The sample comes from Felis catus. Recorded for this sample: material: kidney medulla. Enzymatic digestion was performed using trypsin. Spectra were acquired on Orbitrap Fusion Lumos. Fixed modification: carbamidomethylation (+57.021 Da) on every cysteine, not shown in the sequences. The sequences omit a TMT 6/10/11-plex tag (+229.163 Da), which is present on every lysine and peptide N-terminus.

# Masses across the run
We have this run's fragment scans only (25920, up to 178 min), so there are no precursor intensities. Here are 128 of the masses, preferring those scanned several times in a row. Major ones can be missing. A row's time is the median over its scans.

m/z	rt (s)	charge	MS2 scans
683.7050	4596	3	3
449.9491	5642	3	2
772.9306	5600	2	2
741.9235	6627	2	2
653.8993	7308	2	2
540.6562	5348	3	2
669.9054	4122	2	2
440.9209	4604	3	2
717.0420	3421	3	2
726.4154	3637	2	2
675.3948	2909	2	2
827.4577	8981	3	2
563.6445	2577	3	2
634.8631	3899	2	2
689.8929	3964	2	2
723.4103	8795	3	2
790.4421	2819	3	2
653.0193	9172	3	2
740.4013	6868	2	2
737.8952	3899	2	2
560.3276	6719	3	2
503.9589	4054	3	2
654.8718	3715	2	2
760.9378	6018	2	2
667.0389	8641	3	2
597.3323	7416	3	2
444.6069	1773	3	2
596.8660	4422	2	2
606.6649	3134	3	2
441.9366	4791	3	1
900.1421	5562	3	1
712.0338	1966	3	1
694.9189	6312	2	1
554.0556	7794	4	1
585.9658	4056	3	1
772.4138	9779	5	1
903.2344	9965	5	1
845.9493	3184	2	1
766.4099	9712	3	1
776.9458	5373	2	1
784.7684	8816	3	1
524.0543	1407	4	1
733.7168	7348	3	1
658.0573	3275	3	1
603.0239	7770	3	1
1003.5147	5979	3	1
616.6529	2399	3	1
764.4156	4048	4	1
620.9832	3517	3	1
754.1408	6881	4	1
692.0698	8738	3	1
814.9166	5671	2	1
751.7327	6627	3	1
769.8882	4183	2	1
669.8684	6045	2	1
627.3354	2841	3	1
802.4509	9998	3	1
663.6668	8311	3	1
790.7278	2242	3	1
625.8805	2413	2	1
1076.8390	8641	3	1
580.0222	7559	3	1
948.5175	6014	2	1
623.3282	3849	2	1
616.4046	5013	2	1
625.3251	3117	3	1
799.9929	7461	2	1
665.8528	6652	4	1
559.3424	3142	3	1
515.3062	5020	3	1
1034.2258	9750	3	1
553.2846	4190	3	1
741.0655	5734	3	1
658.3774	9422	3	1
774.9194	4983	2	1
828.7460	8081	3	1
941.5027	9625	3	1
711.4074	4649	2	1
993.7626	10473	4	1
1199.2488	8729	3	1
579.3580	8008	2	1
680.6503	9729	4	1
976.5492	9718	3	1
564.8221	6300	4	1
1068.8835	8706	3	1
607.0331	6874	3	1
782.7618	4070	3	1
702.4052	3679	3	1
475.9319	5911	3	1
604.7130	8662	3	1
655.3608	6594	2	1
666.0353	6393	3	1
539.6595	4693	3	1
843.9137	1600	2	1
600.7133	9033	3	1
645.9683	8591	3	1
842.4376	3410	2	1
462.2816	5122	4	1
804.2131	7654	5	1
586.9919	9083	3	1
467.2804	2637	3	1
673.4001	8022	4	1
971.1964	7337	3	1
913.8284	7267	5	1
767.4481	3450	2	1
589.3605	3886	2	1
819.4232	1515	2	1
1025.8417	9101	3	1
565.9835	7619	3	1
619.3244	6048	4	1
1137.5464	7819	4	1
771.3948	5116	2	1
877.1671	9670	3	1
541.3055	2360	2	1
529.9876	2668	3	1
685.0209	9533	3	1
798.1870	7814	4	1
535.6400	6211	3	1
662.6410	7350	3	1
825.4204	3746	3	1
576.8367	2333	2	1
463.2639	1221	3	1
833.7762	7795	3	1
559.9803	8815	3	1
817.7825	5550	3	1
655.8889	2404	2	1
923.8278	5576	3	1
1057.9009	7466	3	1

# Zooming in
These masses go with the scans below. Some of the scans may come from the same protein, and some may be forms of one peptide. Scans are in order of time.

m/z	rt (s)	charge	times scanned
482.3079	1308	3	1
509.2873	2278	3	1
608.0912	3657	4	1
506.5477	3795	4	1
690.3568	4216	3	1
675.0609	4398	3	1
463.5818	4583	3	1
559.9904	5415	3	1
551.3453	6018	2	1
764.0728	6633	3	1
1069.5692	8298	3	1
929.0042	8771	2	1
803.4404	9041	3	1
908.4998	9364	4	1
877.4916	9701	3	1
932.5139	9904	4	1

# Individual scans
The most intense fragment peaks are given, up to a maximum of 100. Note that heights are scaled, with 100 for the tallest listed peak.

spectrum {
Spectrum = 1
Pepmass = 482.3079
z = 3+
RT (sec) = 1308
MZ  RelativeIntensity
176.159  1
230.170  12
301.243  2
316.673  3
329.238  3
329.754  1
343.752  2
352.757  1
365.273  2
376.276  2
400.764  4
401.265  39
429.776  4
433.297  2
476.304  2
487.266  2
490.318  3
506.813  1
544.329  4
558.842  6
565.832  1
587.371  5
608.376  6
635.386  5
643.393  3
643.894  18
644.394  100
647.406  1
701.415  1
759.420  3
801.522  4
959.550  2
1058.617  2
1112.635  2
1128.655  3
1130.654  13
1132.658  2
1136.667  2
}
Sequences that fit:
1) VKDGPGGK: almost certain, 99%
Annotation: 376.28: y1 | 433.30: y2 | 490.32: y3 | 587.37: y4 | 644.39: y5 | 759.42: y6 | 558.84: y7^2 | 329.24: b1 | 343.75: b2^2 | 801.52: b3 | 401.27: b3^2 | 429.78: b4^2 | 506.81: b6^2 | 301.24: a1 | 476.30: precursor-18^3 | 230.17: tag ion

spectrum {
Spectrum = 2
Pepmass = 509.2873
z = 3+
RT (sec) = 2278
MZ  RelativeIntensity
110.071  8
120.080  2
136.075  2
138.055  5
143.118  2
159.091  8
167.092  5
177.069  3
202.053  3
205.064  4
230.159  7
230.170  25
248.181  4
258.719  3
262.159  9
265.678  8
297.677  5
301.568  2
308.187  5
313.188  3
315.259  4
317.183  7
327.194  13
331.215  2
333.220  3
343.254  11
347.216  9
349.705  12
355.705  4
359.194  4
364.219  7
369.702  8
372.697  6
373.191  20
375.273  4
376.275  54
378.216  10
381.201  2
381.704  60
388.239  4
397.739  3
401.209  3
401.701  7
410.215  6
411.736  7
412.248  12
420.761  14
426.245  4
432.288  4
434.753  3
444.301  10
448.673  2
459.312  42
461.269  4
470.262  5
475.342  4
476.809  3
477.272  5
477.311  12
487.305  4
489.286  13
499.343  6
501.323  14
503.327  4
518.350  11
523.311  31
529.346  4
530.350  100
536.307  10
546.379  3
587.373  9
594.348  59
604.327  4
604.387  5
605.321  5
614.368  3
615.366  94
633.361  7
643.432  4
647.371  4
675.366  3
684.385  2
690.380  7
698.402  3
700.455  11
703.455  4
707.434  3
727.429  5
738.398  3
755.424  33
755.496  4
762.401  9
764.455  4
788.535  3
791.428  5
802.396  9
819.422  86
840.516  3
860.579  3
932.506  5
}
Sequences that fit:
1) ITGNM[Oxidation]GLAM[Oxidation]K: almost certain, 99%
Annotation: 376.28: y1 | 523.31: y2 | 262.16: y2^2 | 594.35: y3 | 297.68: y3^2 | 707.43: y4 | 764.46: y5 | 343.25: b1 | 444.30: b2 | 501.32: b3 | 615.37: b4 | 762.40: b5 | 819.42: b6 | 932.51: b7 | 459.31: y2-64 | 230.16: y2-64^2 | 530.35: y3-64 | 265.68: y3-64^2 | 643.43: y4-64 | 700.46: y5-64 | 698.40: b5-64 | 755.42: b6-64 | 802.40: b6-17 | 315.26: a1 | 587.37: a4 | 791.43: a6 | 230.17: tag ion

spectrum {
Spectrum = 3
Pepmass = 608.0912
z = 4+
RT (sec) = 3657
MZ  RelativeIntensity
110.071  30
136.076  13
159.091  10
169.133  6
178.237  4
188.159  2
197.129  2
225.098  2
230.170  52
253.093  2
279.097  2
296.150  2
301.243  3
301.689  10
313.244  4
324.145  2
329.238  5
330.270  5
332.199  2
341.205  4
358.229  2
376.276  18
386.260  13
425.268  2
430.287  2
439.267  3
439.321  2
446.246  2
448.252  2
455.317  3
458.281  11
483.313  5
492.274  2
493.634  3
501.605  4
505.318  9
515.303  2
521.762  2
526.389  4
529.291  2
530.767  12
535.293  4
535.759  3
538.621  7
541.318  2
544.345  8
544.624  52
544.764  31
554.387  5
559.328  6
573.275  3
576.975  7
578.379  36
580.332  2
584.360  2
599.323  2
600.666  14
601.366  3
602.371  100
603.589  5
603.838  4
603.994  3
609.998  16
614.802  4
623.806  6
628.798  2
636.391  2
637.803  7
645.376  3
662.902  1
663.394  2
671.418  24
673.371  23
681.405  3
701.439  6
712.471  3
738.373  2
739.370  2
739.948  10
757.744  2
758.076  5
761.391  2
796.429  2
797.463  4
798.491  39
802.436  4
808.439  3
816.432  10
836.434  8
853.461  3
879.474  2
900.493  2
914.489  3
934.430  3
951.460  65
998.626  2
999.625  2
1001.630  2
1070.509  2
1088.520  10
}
Sequences that fit:
1) VETNYDHWKPVPEK: almost certain, 99%
Annotation: 376.28: y1 | 505.32: y2 | 602.37: y3 | 301.69: y3^2 | 701.44: y4 | 798.49: y5 | 578.38: y6^2 | 671.42: y7^2 | 739.95: y8^2 | 493.63: y8^3 | 797.46: y9^2 | 329.24: b1 | 458.28: b2 | 559.33: b3 | 673.37: b4 | 836.43: b5 | 951.46: b6 | 1088.52: b7 | 544.76: b7^2 | 637.80: b8^2 | 816.43: b9^2 | 544.62: b9^3 | 576.98: b10^3 | 914.49: b11^2 | 610.00: b11^3 | 584.36: y3-18 | 662.90: y7-17^2 | 541.32: b3-18 | 934.43: b6-17 | 1070.51: b7-18 | 535.76: b7-18^2 | 628.80: b8-18^2 | 301.24: a1 | 430.29: a2 | 645.38: a4 | 808.44: a5 | 603.59: precursor-18^4 | 603.84: precursor-17^4 | 169.13: internal PV-28 | 197.13: internal PV | 225.10: internal DH-28 | 253.09: internal DH | 279.10: internal YD | 296.15: internal HW-28 | 324.15: internal HW | 455.32: internal KP | 544.35: internal WK | 554.39: internal KPV | 681.41: internal HWK | 796.43: internal DHWK | 110.07: Imm-H | 136.08: Imm-Y | 159.09: Imm-W | 230.17: tag ion

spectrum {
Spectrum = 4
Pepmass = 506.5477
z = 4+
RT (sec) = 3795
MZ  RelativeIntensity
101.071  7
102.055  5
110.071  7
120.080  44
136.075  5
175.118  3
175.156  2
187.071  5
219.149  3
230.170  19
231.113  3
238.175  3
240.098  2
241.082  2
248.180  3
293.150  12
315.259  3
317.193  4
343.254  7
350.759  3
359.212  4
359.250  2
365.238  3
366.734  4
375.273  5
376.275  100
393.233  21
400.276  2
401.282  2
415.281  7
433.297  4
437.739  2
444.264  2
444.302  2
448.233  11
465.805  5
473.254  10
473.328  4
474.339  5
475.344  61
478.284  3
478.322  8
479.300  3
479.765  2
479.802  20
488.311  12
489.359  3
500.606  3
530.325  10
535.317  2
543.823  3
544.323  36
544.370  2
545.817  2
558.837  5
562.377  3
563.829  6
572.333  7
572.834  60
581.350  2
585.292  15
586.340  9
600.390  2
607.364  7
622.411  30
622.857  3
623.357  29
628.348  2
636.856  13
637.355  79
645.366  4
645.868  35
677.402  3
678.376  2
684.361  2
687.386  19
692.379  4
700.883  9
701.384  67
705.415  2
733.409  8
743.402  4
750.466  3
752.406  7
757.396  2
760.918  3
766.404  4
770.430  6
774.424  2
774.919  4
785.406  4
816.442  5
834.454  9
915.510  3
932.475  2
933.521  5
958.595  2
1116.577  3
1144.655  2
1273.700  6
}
Sequences that fit:
1) KLEEEGEQFVK: almost certain, 99%
Annotation: 376.28: y1 | 475.34: y2 | 238.18: y2^2 | 622.41: y3 | 750.47: y4 | 350.76: b2^2 | 415.28: b3^2 | 958.60: b4 | 479.80: b4^2 | 544.32: b5^2 | 1144.66: b6 | 572.83: b6^2 | 1273.70: b7 | 637.36: b7^2 | 701.38: b8^2 | 774.92: b9^2 | 359.25: y1-17 | 535.32: b5-18^2 | 563.83: b6-18^2 | 628.35: b7-18^2 | 692.38: b8-18^2 | 766.40: b9-17^2 | 187.07: internal EG | 101.07: Imm-Q | 102.06: Imm-E | 120.08: Imm-F | 230.17: tag ion

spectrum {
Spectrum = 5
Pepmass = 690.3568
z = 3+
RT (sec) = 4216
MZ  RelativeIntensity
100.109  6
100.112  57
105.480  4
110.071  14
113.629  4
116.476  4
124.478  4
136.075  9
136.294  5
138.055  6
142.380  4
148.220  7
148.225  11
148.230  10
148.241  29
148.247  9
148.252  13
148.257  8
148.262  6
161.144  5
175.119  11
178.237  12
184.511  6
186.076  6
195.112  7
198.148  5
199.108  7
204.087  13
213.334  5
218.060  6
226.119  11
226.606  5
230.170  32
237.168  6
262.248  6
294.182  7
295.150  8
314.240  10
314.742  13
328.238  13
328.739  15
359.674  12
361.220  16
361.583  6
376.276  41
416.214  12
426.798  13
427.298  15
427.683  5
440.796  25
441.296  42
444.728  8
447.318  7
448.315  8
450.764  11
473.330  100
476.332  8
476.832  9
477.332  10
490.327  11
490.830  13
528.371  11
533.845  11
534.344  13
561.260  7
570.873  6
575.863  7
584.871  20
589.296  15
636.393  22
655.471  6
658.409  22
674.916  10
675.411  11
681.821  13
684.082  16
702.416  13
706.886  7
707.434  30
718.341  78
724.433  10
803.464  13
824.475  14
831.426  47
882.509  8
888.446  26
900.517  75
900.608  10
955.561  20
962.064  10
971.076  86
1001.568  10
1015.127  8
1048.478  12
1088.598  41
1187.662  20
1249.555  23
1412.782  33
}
Sequences that fit:
1) ACGAEIGCSNIAYPK: almost certain, 99%
Annotation: 376.28: y1 | 473.33: y2 | 237.17: y2^2 | 636.39: y3 | 707.43: y4 | 589.30: b4 | 718.34: b5 | 831.43: b6 | 888.45: b7 | 1048.48: b8 | 1249.56: b10 | 136.08: Imm-Y | 230.17: tag ion

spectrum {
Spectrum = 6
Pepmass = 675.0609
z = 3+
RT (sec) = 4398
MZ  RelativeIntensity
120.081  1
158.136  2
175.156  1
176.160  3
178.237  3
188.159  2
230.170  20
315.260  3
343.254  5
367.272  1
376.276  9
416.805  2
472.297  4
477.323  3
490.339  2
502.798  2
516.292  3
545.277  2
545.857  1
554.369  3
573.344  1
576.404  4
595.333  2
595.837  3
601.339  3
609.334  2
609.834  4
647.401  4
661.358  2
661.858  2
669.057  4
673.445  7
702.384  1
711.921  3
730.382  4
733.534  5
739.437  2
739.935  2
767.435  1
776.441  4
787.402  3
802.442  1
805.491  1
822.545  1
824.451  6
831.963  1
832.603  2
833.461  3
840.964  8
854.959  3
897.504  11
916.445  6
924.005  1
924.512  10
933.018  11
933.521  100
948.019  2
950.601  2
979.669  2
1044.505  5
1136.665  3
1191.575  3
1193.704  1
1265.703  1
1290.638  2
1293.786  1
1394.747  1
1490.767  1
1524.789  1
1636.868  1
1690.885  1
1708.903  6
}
Sequences that fit:
1) LEEEGEQFVKK: almost certain, 99%
Annotation: 376.28: y1 | 733.53: y2 | 367.27: y2^2 | 832.60: y3 | 416.81: y3^2 | 979.67: y4 | 490.34: y4^2 | 554.37: y5^2 | 1293.79: y7 | 647.40: y7^2 | 711.92: y8^2 | 776.44: y9^2 | 840.96: y10^2 | 343.25: b1 | 472.30: b2 | 601.34: b3 | 730.38: b4 | 787.40: b5 | 916.45: b6 | 1044.51: b7 | 1191.58: b8 | 1290.64: b9 | 824.45: b10^2 | 545.86: y5-17^2 | 767.44: y9-18^2 | 831.96: y10-18^2 | 315.26: a1 | 573.34: a3 | 702.38: a4 | 669.06: precursor-18^3 | 120.08: Imm-F | 230.17: tag ion

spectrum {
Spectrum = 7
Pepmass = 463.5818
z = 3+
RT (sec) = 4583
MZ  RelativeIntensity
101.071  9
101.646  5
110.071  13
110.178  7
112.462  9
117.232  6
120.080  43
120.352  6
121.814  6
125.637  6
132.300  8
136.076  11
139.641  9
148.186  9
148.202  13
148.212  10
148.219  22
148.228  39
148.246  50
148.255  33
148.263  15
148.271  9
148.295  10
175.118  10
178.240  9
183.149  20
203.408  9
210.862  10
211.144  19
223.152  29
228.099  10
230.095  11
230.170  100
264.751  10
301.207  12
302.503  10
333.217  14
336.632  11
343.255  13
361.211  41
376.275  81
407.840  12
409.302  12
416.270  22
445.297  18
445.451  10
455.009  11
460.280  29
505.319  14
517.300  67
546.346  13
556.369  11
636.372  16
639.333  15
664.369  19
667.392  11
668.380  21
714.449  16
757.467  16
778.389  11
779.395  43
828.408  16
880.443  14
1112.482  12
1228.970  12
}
Sequences that fit:
1) MVGFDM[Oxidation]SK: almost certain, 99%
Annotation: 376.28: y1 | 361.21: b1 | 460.28: b2 | 517.30: b3 | 664.37: b4 | 779.40: b5 | 445.30: y2-18 | 223.15: y2-18^2 | 546.35: y3-64 | 333.22: a1 | 636.37: a4 | 120.08: Imm-F | 230.17: tag ion

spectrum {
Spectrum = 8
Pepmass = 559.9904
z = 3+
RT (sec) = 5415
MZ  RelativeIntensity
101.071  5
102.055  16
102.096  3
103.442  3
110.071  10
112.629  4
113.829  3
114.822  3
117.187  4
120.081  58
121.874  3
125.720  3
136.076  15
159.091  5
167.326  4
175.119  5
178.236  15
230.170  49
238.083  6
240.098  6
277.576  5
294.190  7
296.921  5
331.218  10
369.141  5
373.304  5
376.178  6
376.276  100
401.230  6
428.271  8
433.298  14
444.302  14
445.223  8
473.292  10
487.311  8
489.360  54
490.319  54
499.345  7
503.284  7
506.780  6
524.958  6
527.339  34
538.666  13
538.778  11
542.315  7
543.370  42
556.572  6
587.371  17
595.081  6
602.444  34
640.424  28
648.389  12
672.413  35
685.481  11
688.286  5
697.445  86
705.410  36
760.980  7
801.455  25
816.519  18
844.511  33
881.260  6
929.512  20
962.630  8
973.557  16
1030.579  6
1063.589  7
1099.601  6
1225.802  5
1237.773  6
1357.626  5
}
Sequences that fit:
1) PTVLGFEGSANK: almost certain, 99%
Annotation: 376.28: y1 | 490.32: y2 | 648.39: y4 | 705.41: y5 | 428.27: b2 | 527.34: b3 | 640.42: b4 | 697.45: b5 | 844.51: b6 | 973.56: b7 | 1030.58: b8 | 473.29: y2-17 | 1099.60: b9-18 | 499.35: a3 | 816.52: a6 | 102.06: Imm-E | 120.08: Imm-F | 230.17: tag ion

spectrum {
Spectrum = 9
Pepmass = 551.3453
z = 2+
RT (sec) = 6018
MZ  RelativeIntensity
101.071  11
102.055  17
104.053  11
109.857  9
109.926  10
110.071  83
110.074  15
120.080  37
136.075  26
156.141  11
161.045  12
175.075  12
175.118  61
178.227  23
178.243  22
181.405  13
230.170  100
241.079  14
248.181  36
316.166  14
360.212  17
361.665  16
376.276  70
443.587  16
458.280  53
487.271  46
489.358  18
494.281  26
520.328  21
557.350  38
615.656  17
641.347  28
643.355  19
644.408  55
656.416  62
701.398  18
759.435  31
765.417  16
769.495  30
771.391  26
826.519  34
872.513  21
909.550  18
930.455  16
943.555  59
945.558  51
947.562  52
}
Sequences that fit:
1) LDVVLGTR: almost certain, 99%
Annotation: 175.12: y1 | 644.41: y6 | 759.44: y7 | 458.28: b2 | 557.35: b3 | 656.42: b4 | 769.50: b5 | 826.52: b6 | 909.55: b7-18 | 230.17: tag ion

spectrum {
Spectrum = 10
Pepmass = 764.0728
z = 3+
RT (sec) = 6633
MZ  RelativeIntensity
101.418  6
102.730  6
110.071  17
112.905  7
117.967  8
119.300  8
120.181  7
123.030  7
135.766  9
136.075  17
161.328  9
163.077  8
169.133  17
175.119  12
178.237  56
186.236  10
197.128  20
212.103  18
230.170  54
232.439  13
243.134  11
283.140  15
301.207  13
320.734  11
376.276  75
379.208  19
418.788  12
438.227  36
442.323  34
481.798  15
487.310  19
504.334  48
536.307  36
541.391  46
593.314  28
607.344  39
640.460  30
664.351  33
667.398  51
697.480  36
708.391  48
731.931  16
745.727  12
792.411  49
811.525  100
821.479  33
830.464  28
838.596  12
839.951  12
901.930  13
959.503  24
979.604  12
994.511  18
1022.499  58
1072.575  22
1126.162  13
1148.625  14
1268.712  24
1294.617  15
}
Sequences that fit:
1) AYEAQTEPVLEYYQK: almost certain, 99%
Annotation: 376.28: y1 | 504.33: y2 | 667.40: y3 | 830.46: y4 | 959.50: y5 | 1268.71: y8 | 301.21: b1 | 593.31: b3 | 664.35: b4 | 792.41: b5 | 1022.50: b7 | 487.31: y2-17 | 994.51: a7 | 136.08: Imm-Y | 230.17: tag ion

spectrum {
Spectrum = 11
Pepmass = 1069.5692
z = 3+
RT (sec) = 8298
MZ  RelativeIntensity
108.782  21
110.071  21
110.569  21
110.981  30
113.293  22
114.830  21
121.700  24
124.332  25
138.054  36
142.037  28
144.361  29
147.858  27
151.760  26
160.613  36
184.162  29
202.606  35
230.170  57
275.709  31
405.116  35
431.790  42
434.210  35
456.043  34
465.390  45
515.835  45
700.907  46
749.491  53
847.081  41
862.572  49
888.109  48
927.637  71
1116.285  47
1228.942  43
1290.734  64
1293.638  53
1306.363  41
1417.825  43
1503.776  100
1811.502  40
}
Sequences that fit:
1) ELFQAKDHYILQQGERALWCSR: about even, 60%
2) LVHLGLPAMEHQFPLGPVTSDTQGLYR via the M+1 peak: less likely, 15%
3) another sequence or form: less likely, 25%
More than one sequence is compatible with the scan.
Annotation (first sequence): 1503.78: y12 | 1290.73: b7 | 110.07: Imm-H | 230.17: tag ion

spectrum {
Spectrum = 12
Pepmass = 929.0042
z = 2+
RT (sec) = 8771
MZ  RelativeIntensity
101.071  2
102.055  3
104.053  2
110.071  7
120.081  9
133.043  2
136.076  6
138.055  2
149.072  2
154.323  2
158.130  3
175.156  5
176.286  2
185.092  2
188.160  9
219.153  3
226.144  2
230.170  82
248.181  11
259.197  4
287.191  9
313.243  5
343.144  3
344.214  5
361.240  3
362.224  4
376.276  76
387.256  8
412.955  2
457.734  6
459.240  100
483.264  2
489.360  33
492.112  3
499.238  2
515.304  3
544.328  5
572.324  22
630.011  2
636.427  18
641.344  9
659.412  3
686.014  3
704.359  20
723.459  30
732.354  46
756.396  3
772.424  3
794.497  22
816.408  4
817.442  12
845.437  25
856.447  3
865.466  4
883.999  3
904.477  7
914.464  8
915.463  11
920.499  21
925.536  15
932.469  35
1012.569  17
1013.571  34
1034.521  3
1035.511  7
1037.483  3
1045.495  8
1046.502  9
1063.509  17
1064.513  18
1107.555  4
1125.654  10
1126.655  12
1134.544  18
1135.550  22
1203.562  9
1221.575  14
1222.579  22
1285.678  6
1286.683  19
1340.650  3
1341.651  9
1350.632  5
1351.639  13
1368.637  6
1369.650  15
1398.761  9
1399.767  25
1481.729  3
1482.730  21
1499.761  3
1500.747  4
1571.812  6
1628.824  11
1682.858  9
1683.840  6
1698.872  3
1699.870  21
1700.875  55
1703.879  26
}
Sequences that fit:
1) GGDLCLSMASFLK: almost certain, 99%
Annotation: 376.28: y1 | 489.36: y2 | 636.43: y3 | 723.46: y4 | 794.50: y5 | 925.54: y6 | 1012.57: y7 | 1125.65: y8 | 1285.68: y9 | 1398.76: y10 | 287.19: b1 | 344.21: b2 | 459.24: b3 | 572.32: b4 | 732.35: b5 | 845.44: b6 | 932.47: b7 | 1063.51: b8 | 1134.54: b9 | 1221.58: b10 | 1368.64: b11 | 1481.73: b12 | 914.46: b7-18 | 1045.50: b8-18 | 1203.56: b10-18 | 1350.63: b11-18 | 259.20: a1 | 544.33: a4 | 704.36: a5 | 817.44: a6 | 904.48: a7 | 1035.51: a8 | 1340.65: a11 | 104.05: Imm-M | 120.08: Imm-F | 133.04: Imm-C(cam) | 230.17: tag ion | 1046.50: b8-18+i | 1064.51: b8+i | 1126.66: y8+i | 1135.55: b9+i

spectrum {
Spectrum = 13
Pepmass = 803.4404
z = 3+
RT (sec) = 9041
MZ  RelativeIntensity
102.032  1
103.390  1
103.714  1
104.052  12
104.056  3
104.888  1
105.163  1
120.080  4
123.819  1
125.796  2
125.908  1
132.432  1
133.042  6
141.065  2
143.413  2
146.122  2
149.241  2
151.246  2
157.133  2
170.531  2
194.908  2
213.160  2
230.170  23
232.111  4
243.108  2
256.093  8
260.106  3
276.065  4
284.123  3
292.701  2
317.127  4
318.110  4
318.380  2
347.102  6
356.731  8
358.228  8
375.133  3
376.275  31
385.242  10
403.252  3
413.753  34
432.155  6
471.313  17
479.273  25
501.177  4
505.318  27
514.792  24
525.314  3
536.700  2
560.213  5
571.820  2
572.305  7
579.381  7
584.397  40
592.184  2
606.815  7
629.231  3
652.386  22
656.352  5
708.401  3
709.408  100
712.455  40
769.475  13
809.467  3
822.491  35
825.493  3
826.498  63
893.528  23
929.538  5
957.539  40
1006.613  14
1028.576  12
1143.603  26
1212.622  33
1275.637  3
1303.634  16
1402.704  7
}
Sequences that fit:
1) QLIQGGMADCVLALGFEK: almost certain, 99%
Annotation: 376.28: y1 | 505.32: y2 | 652.39: y3 | 709.41: y4 | 822.49: y5 | 893.53: y6 | 1006.61: y7 | 358.23: b1 | 471.31: b2 | 584.40: b3 | 712.46: b4 | 769.48: b5 | 826.50: b6 | 957.54: b7 | 1028.58: b8 | 1143.60: b9 | 1303.63: b10 | 1402.70: b11 | 809.47: b6-17 | 929.54: a7 | 1275.64: a10 | 213.16: internal VL | 232.11: internal CV-28 | 243.11: internal QGG | 260.11: internal CV | 276.07: internal DC | 317.13: internal GGMA | 318.11: internal MAD | 347.10: internal ADC | 375.13: internal DCV | 104.05: Imm-M | 120.08: Imm-F | 133.04: Imm-C(cam) | 230.17: tag ion

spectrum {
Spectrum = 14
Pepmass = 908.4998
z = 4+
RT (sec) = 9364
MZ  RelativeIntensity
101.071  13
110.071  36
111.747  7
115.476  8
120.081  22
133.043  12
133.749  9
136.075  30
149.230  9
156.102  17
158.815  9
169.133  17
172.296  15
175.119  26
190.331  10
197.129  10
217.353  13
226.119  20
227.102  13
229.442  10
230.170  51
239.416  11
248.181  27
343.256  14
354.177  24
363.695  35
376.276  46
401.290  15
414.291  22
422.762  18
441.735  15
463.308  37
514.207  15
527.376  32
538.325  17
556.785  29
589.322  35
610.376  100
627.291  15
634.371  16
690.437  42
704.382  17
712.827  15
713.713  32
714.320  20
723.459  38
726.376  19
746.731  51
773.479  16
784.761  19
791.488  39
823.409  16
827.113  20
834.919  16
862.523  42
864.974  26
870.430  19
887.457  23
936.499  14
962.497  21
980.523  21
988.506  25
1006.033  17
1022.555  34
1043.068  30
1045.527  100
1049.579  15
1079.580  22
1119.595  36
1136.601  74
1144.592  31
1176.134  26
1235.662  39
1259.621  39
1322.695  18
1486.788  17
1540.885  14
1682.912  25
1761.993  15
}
Sequences that fit:
1) LMDHVGTEPSIKEDQVIQLMNAIFSK: almost certain, 99%
Annotation: 376.28: y1 | 463.31: y2 | 610.38: y3 | 723.46: y4 | 343.26: b1 | 589.32: b3 | 726.38: b4 | 363.70: b4^2 | 441.74: b6^2 | 556.79: b8^2 | 1006.03: b14^2 | 713.71: b15^3 | 1119.60: b16^2 | 746.73: b16^3 | 1176.13: b17^2 | 827.11: b18^3 | 1022.56: y7-17 | 101.07: Imm-Q | 110.07: Imm-H | 120.08: Imm-F | 230.17: tag ion

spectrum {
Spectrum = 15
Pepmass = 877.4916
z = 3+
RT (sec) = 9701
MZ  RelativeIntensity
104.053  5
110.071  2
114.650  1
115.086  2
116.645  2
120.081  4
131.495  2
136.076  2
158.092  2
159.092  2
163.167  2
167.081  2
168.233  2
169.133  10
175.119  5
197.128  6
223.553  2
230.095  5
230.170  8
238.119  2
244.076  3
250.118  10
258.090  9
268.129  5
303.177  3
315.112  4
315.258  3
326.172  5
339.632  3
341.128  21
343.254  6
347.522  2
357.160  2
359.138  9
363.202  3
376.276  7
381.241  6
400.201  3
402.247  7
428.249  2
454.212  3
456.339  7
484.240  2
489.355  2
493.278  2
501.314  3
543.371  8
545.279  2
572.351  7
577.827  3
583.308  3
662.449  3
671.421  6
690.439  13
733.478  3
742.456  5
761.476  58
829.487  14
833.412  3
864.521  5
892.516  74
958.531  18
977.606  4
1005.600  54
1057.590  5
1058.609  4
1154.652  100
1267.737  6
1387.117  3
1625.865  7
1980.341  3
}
Sequences that fit:
1) ILSFAMLPCTLPVESAVAVVQR: almost certain, 99%
Annotation: 175.12: y1 | 303.18: y2 | 402.25: y3 | 501.31: y4 | 572.35: y5 | 671.42: y6 | 742.46: y7 | 829.49: y8 | 958.53: y9 | 1057.59: y10 | 1154.65: y11 | 577.83: y11^2 | 1267.74: y12 | 1625.87: y15 | 343.25: b1 | 456.34: b2 | 543.37: b3 | 690.44: b4 | 761.48: b5 | 892.52: b6 | 1005.60: b7 | 158.09: y1-17 | 315.26: a1 | 733.48: a5 | 864.52: a6 | 977.61: a7 | 169.13: internal PV-28 | 197.13: internal PV | 230.10: internal PC-28 | 258.09: internal PC | 326.17: internal PVE | 341.13: internal PCT-18 | 359.14: internal PCT | 484.24: internal PVESA | 583.31: internal PVESAV | 104.05: Imm-M | 120.08: Imm-F | 230.17: tag ion

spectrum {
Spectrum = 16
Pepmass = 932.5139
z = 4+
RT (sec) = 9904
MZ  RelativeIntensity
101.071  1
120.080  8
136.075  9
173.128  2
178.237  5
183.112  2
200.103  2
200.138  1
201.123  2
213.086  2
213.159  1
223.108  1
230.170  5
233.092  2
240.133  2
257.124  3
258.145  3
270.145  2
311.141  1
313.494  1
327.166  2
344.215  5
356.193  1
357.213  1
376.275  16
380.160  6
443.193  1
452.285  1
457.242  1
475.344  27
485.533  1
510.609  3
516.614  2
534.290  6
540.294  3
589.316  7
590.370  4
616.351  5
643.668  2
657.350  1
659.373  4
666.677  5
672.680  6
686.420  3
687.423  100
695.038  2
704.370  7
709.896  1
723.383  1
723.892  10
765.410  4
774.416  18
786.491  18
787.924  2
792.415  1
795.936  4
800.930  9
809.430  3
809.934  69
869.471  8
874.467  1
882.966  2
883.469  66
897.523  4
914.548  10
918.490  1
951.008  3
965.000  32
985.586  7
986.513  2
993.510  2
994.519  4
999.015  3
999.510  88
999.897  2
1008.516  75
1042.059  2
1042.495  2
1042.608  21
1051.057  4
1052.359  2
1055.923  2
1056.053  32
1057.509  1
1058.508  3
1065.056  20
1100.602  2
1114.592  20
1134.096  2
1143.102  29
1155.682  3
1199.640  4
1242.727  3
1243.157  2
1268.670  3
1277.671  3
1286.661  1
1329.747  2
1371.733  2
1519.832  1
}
Sequences that fit:
1) ASLDRPFTSLETAFYSIVGLSSLGAQVPDVK: almost certain, 99%
Annotation: 376.28: y1 | 475.34: y2 | 590.37: y3 | 687.42: y4 | 344.22: y4^2 | 786.49: y5 | 914.55: y6 | 985.59: y7 | 1042.61: y8 | 1155.68: y9 | 1242.73: y10 | 1329.75: y11 | 616.35: b4 | 659.37: b10^2 | 723.89: b11^2 | 774.42: b12^2 | 809.93: b13^2 | 883.47: b14^2 | 965.00: b15^2 | 1008.52: b16^2 | 1065.06: b17^2 | 1114.59: b18^2 | 1143.10: b19^2 | 1199.64: b20^2 | 1243.16: b21^2 | 1371.73: b24^2 | 897.52: y6-17 | 1100.60: b8-17 | 765.41: b12-18^2 | 800.93: b13-18^2 | 874.47: b14-18^2 | 999.51: b16-18^2 | 1056.05: b17-18^2 | 1134.10: b19-18^2 | 1277.67: b22-18^2 | 173.13: internal SL-28 | 183.11: internal SL-18 | 200.10: internal AQ | 201.12: internal SL | 213.09: internal PD | 213.16: internal IV | 240.13: internal GLS-18 | 257.12: internal GAQ | 258.15: internal GLS | 311.14: internal FY | 356.19: internal GAQV | 357.21: internal SIVG | 101.07: Imm-Q | 120.08: Imm-F | 136.08: Imm-Y | 230.17: tag ion

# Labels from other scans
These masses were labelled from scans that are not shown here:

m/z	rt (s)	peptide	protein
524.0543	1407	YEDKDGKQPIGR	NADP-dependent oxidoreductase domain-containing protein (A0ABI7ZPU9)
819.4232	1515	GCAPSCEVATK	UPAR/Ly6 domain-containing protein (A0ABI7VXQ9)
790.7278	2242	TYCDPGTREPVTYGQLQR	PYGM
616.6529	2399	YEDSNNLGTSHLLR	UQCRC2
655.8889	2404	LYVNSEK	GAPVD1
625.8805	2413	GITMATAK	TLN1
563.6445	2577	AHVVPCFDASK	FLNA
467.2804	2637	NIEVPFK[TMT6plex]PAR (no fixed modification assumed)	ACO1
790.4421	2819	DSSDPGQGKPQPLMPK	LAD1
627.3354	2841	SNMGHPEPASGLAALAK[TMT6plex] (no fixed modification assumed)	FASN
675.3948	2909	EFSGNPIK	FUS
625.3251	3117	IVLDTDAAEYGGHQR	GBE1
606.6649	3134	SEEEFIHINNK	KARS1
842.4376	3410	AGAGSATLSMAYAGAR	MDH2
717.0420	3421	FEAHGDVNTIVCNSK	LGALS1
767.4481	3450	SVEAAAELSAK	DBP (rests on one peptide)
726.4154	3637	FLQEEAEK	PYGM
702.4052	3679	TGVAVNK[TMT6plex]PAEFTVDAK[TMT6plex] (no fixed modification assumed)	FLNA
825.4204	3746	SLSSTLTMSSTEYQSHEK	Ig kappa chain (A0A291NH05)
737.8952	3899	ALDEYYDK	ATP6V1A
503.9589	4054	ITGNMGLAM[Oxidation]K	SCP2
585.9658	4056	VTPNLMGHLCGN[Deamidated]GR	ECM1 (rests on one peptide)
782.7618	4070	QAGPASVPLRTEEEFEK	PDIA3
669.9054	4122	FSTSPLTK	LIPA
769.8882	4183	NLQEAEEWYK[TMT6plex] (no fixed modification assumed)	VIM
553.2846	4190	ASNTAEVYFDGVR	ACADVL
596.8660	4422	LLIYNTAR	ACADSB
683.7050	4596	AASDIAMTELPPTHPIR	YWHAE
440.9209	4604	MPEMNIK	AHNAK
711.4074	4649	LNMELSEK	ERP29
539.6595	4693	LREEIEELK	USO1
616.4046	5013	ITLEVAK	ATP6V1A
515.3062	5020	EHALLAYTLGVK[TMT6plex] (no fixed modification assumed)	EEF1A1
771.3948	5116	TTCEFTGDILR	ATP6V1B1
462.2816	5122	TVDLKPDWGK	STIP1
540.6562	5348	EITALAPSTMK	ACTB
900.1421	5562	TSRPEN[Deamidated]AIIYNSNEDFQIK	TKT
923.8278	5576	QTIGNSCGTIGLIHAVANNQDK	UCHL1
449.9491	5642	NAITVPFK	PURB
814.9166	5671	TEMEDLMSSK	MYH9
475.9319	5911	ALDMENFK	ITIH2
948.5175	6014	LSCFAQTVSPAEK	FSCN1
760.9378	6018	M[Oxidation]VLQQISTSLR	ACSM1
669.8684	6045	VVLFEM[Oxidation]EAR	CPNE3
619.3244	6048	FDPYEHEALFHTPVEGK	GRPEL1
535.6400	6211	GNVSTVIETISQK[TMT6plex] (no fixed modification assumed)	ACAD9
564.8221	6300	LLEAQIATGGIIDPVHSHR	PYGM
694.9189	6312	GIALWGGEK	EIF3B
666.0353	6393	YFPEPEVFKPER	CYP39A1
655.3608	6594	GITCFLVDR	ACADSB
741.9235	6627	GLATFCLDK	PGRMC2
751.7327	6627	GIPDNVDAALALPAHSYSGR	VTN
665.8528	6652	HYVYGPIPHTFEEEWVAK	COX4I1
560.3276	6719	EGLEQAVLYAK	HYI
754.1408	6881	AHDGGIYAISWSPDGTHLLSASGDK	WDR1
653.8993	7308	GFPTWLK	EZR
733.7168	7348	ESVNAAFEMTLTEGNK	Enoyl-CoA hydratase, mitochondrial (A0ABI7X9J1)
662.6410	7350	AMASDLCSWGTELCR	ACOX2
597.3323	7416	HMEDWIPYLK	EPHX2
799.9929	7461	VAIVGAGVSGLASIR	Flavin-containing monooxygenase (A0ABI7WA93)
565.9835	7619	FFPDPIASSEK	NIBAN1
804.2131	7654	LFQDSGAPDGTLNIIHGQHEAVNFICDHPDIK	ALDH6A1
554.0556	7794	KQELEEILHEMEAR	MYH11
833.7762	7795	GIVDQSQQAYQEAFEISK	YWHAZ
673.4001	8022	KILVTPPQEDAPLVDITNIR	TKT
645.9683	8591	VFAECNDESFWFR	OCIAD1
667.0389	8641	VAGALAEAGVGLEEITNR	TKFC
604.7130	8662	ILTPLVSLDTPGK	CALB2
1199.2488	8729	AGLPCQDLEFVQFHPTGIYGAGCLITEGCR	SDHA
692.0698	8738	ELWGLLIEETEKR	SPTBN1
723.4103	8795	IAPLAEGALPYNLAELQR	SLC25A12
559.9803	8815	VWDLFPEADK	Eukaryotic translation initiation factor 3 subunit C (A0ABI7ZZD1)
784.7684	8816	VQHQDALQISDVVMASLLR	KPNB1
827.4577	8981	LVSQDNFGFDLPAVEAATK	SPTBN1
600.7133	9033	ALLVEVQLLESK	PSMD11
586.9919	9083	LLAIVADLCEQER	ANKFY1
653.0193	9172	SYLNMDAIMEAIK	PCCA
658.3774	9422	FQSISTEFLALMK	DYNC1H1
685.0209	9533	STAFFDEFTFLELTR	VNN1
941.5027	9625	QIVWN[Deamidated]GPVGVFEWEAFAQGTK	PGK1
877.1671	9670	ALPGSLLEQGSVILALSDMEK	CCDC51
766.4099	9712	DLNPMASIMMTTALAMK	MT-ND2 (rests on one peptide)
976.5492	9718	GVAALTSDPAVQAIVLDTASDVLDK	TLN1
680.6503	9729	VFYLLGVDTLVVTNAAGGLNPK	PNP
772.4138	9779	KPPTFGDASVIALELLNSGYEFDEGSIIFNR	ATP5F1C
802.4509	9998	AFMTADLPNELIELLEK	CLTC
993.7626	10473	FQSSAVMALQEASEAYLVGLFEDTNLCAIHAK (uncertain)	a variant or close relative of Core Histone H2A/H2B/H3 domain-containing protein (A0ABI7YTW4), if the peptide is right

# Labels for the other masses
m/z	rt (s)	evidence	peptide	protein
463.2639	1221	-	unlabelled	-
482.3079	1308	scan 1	VKDGPGGK	SCP2
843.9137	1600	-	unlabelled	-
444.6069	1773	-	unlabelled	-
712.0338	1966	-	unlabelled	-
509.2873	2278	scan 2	ITGNM[Oxidation]GLAM[Oxidation]K	SCP2
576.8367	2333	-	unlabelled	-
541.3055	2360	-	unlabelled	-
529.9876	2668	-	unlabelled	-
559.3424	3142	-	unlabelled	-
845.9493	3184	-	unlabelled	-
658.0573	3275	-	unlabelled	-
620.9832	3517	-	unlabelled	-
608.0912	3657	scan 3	VETNYDHWKPVPEK	NAAA
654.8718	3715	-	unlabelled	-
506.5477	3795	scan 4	KLEEEGEQFVK	SCP2
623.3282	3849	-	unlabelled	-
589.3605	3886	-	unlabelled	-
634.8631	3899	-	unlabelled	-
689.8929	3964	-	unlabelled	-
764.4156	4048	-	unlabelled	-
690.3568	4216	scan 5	ACGAEIGCSNIAYPK	SPNS2
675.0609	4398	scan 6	LEEEGEQFVKK	SCP2
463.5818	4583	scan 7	MVGFDM[Oxidation]SK	SCP2
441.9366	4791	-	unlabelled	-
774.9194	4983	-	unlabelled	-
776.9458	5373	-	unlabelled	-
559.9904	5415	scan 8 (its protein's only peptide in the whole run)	PTVLGFEGSANK	OSGEP (rests on one peptide)
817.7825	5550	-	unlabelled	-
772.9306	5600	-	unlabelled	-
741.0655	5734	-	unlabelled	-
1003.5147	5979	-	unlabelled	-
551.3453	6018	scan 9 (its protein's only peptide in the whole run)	LDVVLGTR	ASMTL (rests on one peptide)
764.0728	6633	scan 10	AYEAQTEPVLEYYQK	AK3
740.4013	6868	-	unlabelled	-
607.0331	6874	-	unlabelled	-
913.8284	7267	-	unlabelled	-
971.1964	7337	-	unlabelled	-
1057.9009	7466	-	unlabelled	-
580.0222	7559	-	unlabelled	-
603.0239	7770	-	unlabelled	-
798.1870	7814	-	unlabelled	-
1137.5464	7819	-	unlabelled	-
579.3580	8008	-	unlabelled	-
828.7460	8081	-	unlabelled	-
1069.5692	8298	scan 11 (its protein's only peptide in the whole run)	ELFQAKDHYILQQGERALWCSR (uncertain)	INPP5F, if the peptide is right (rests on one peptide)
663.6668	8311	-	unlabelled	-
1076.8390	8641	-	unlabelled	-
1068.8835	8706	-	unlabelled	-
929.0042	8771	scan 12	GGDLCLSMASFLK	Acyl-CoA thioesterase 2 (A0ABI8A1C5)
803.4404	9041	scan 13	QLIQGGMADCVLALGFEK	SCP2
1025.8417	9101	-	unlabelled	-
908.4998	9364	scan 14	LMDHVGTEPSIKEDQVIQLMNAIFSK	RPN2
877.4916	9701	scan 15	ILSFAMLPCTLPVESAVAVVQR	MMP23B
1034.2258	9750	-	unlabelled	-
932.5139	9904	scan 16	ASLDRPFTSLETAFYSIVGLSSLGAQVPDVK	RPN2
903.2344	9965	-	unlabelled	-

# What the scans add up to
- Scans 1, 2, 4, 6, 7 and 13: 6 peptides of Sterol carrier protein 2 (SCP2, A0ABI7ZBT2). These scans cover residues 120-137, 293-300, 458-469, 478-485 and 540-549 of its 562 residues.
- Scans 14 and 16: 2 peptides of Dolichyl-diphosphooligosaccharide--protein glycosyltransferase subunit 2 (RPN2, A0ABI8AH34). These scans cover residues 81-111 and 260-285 of its 673 residues.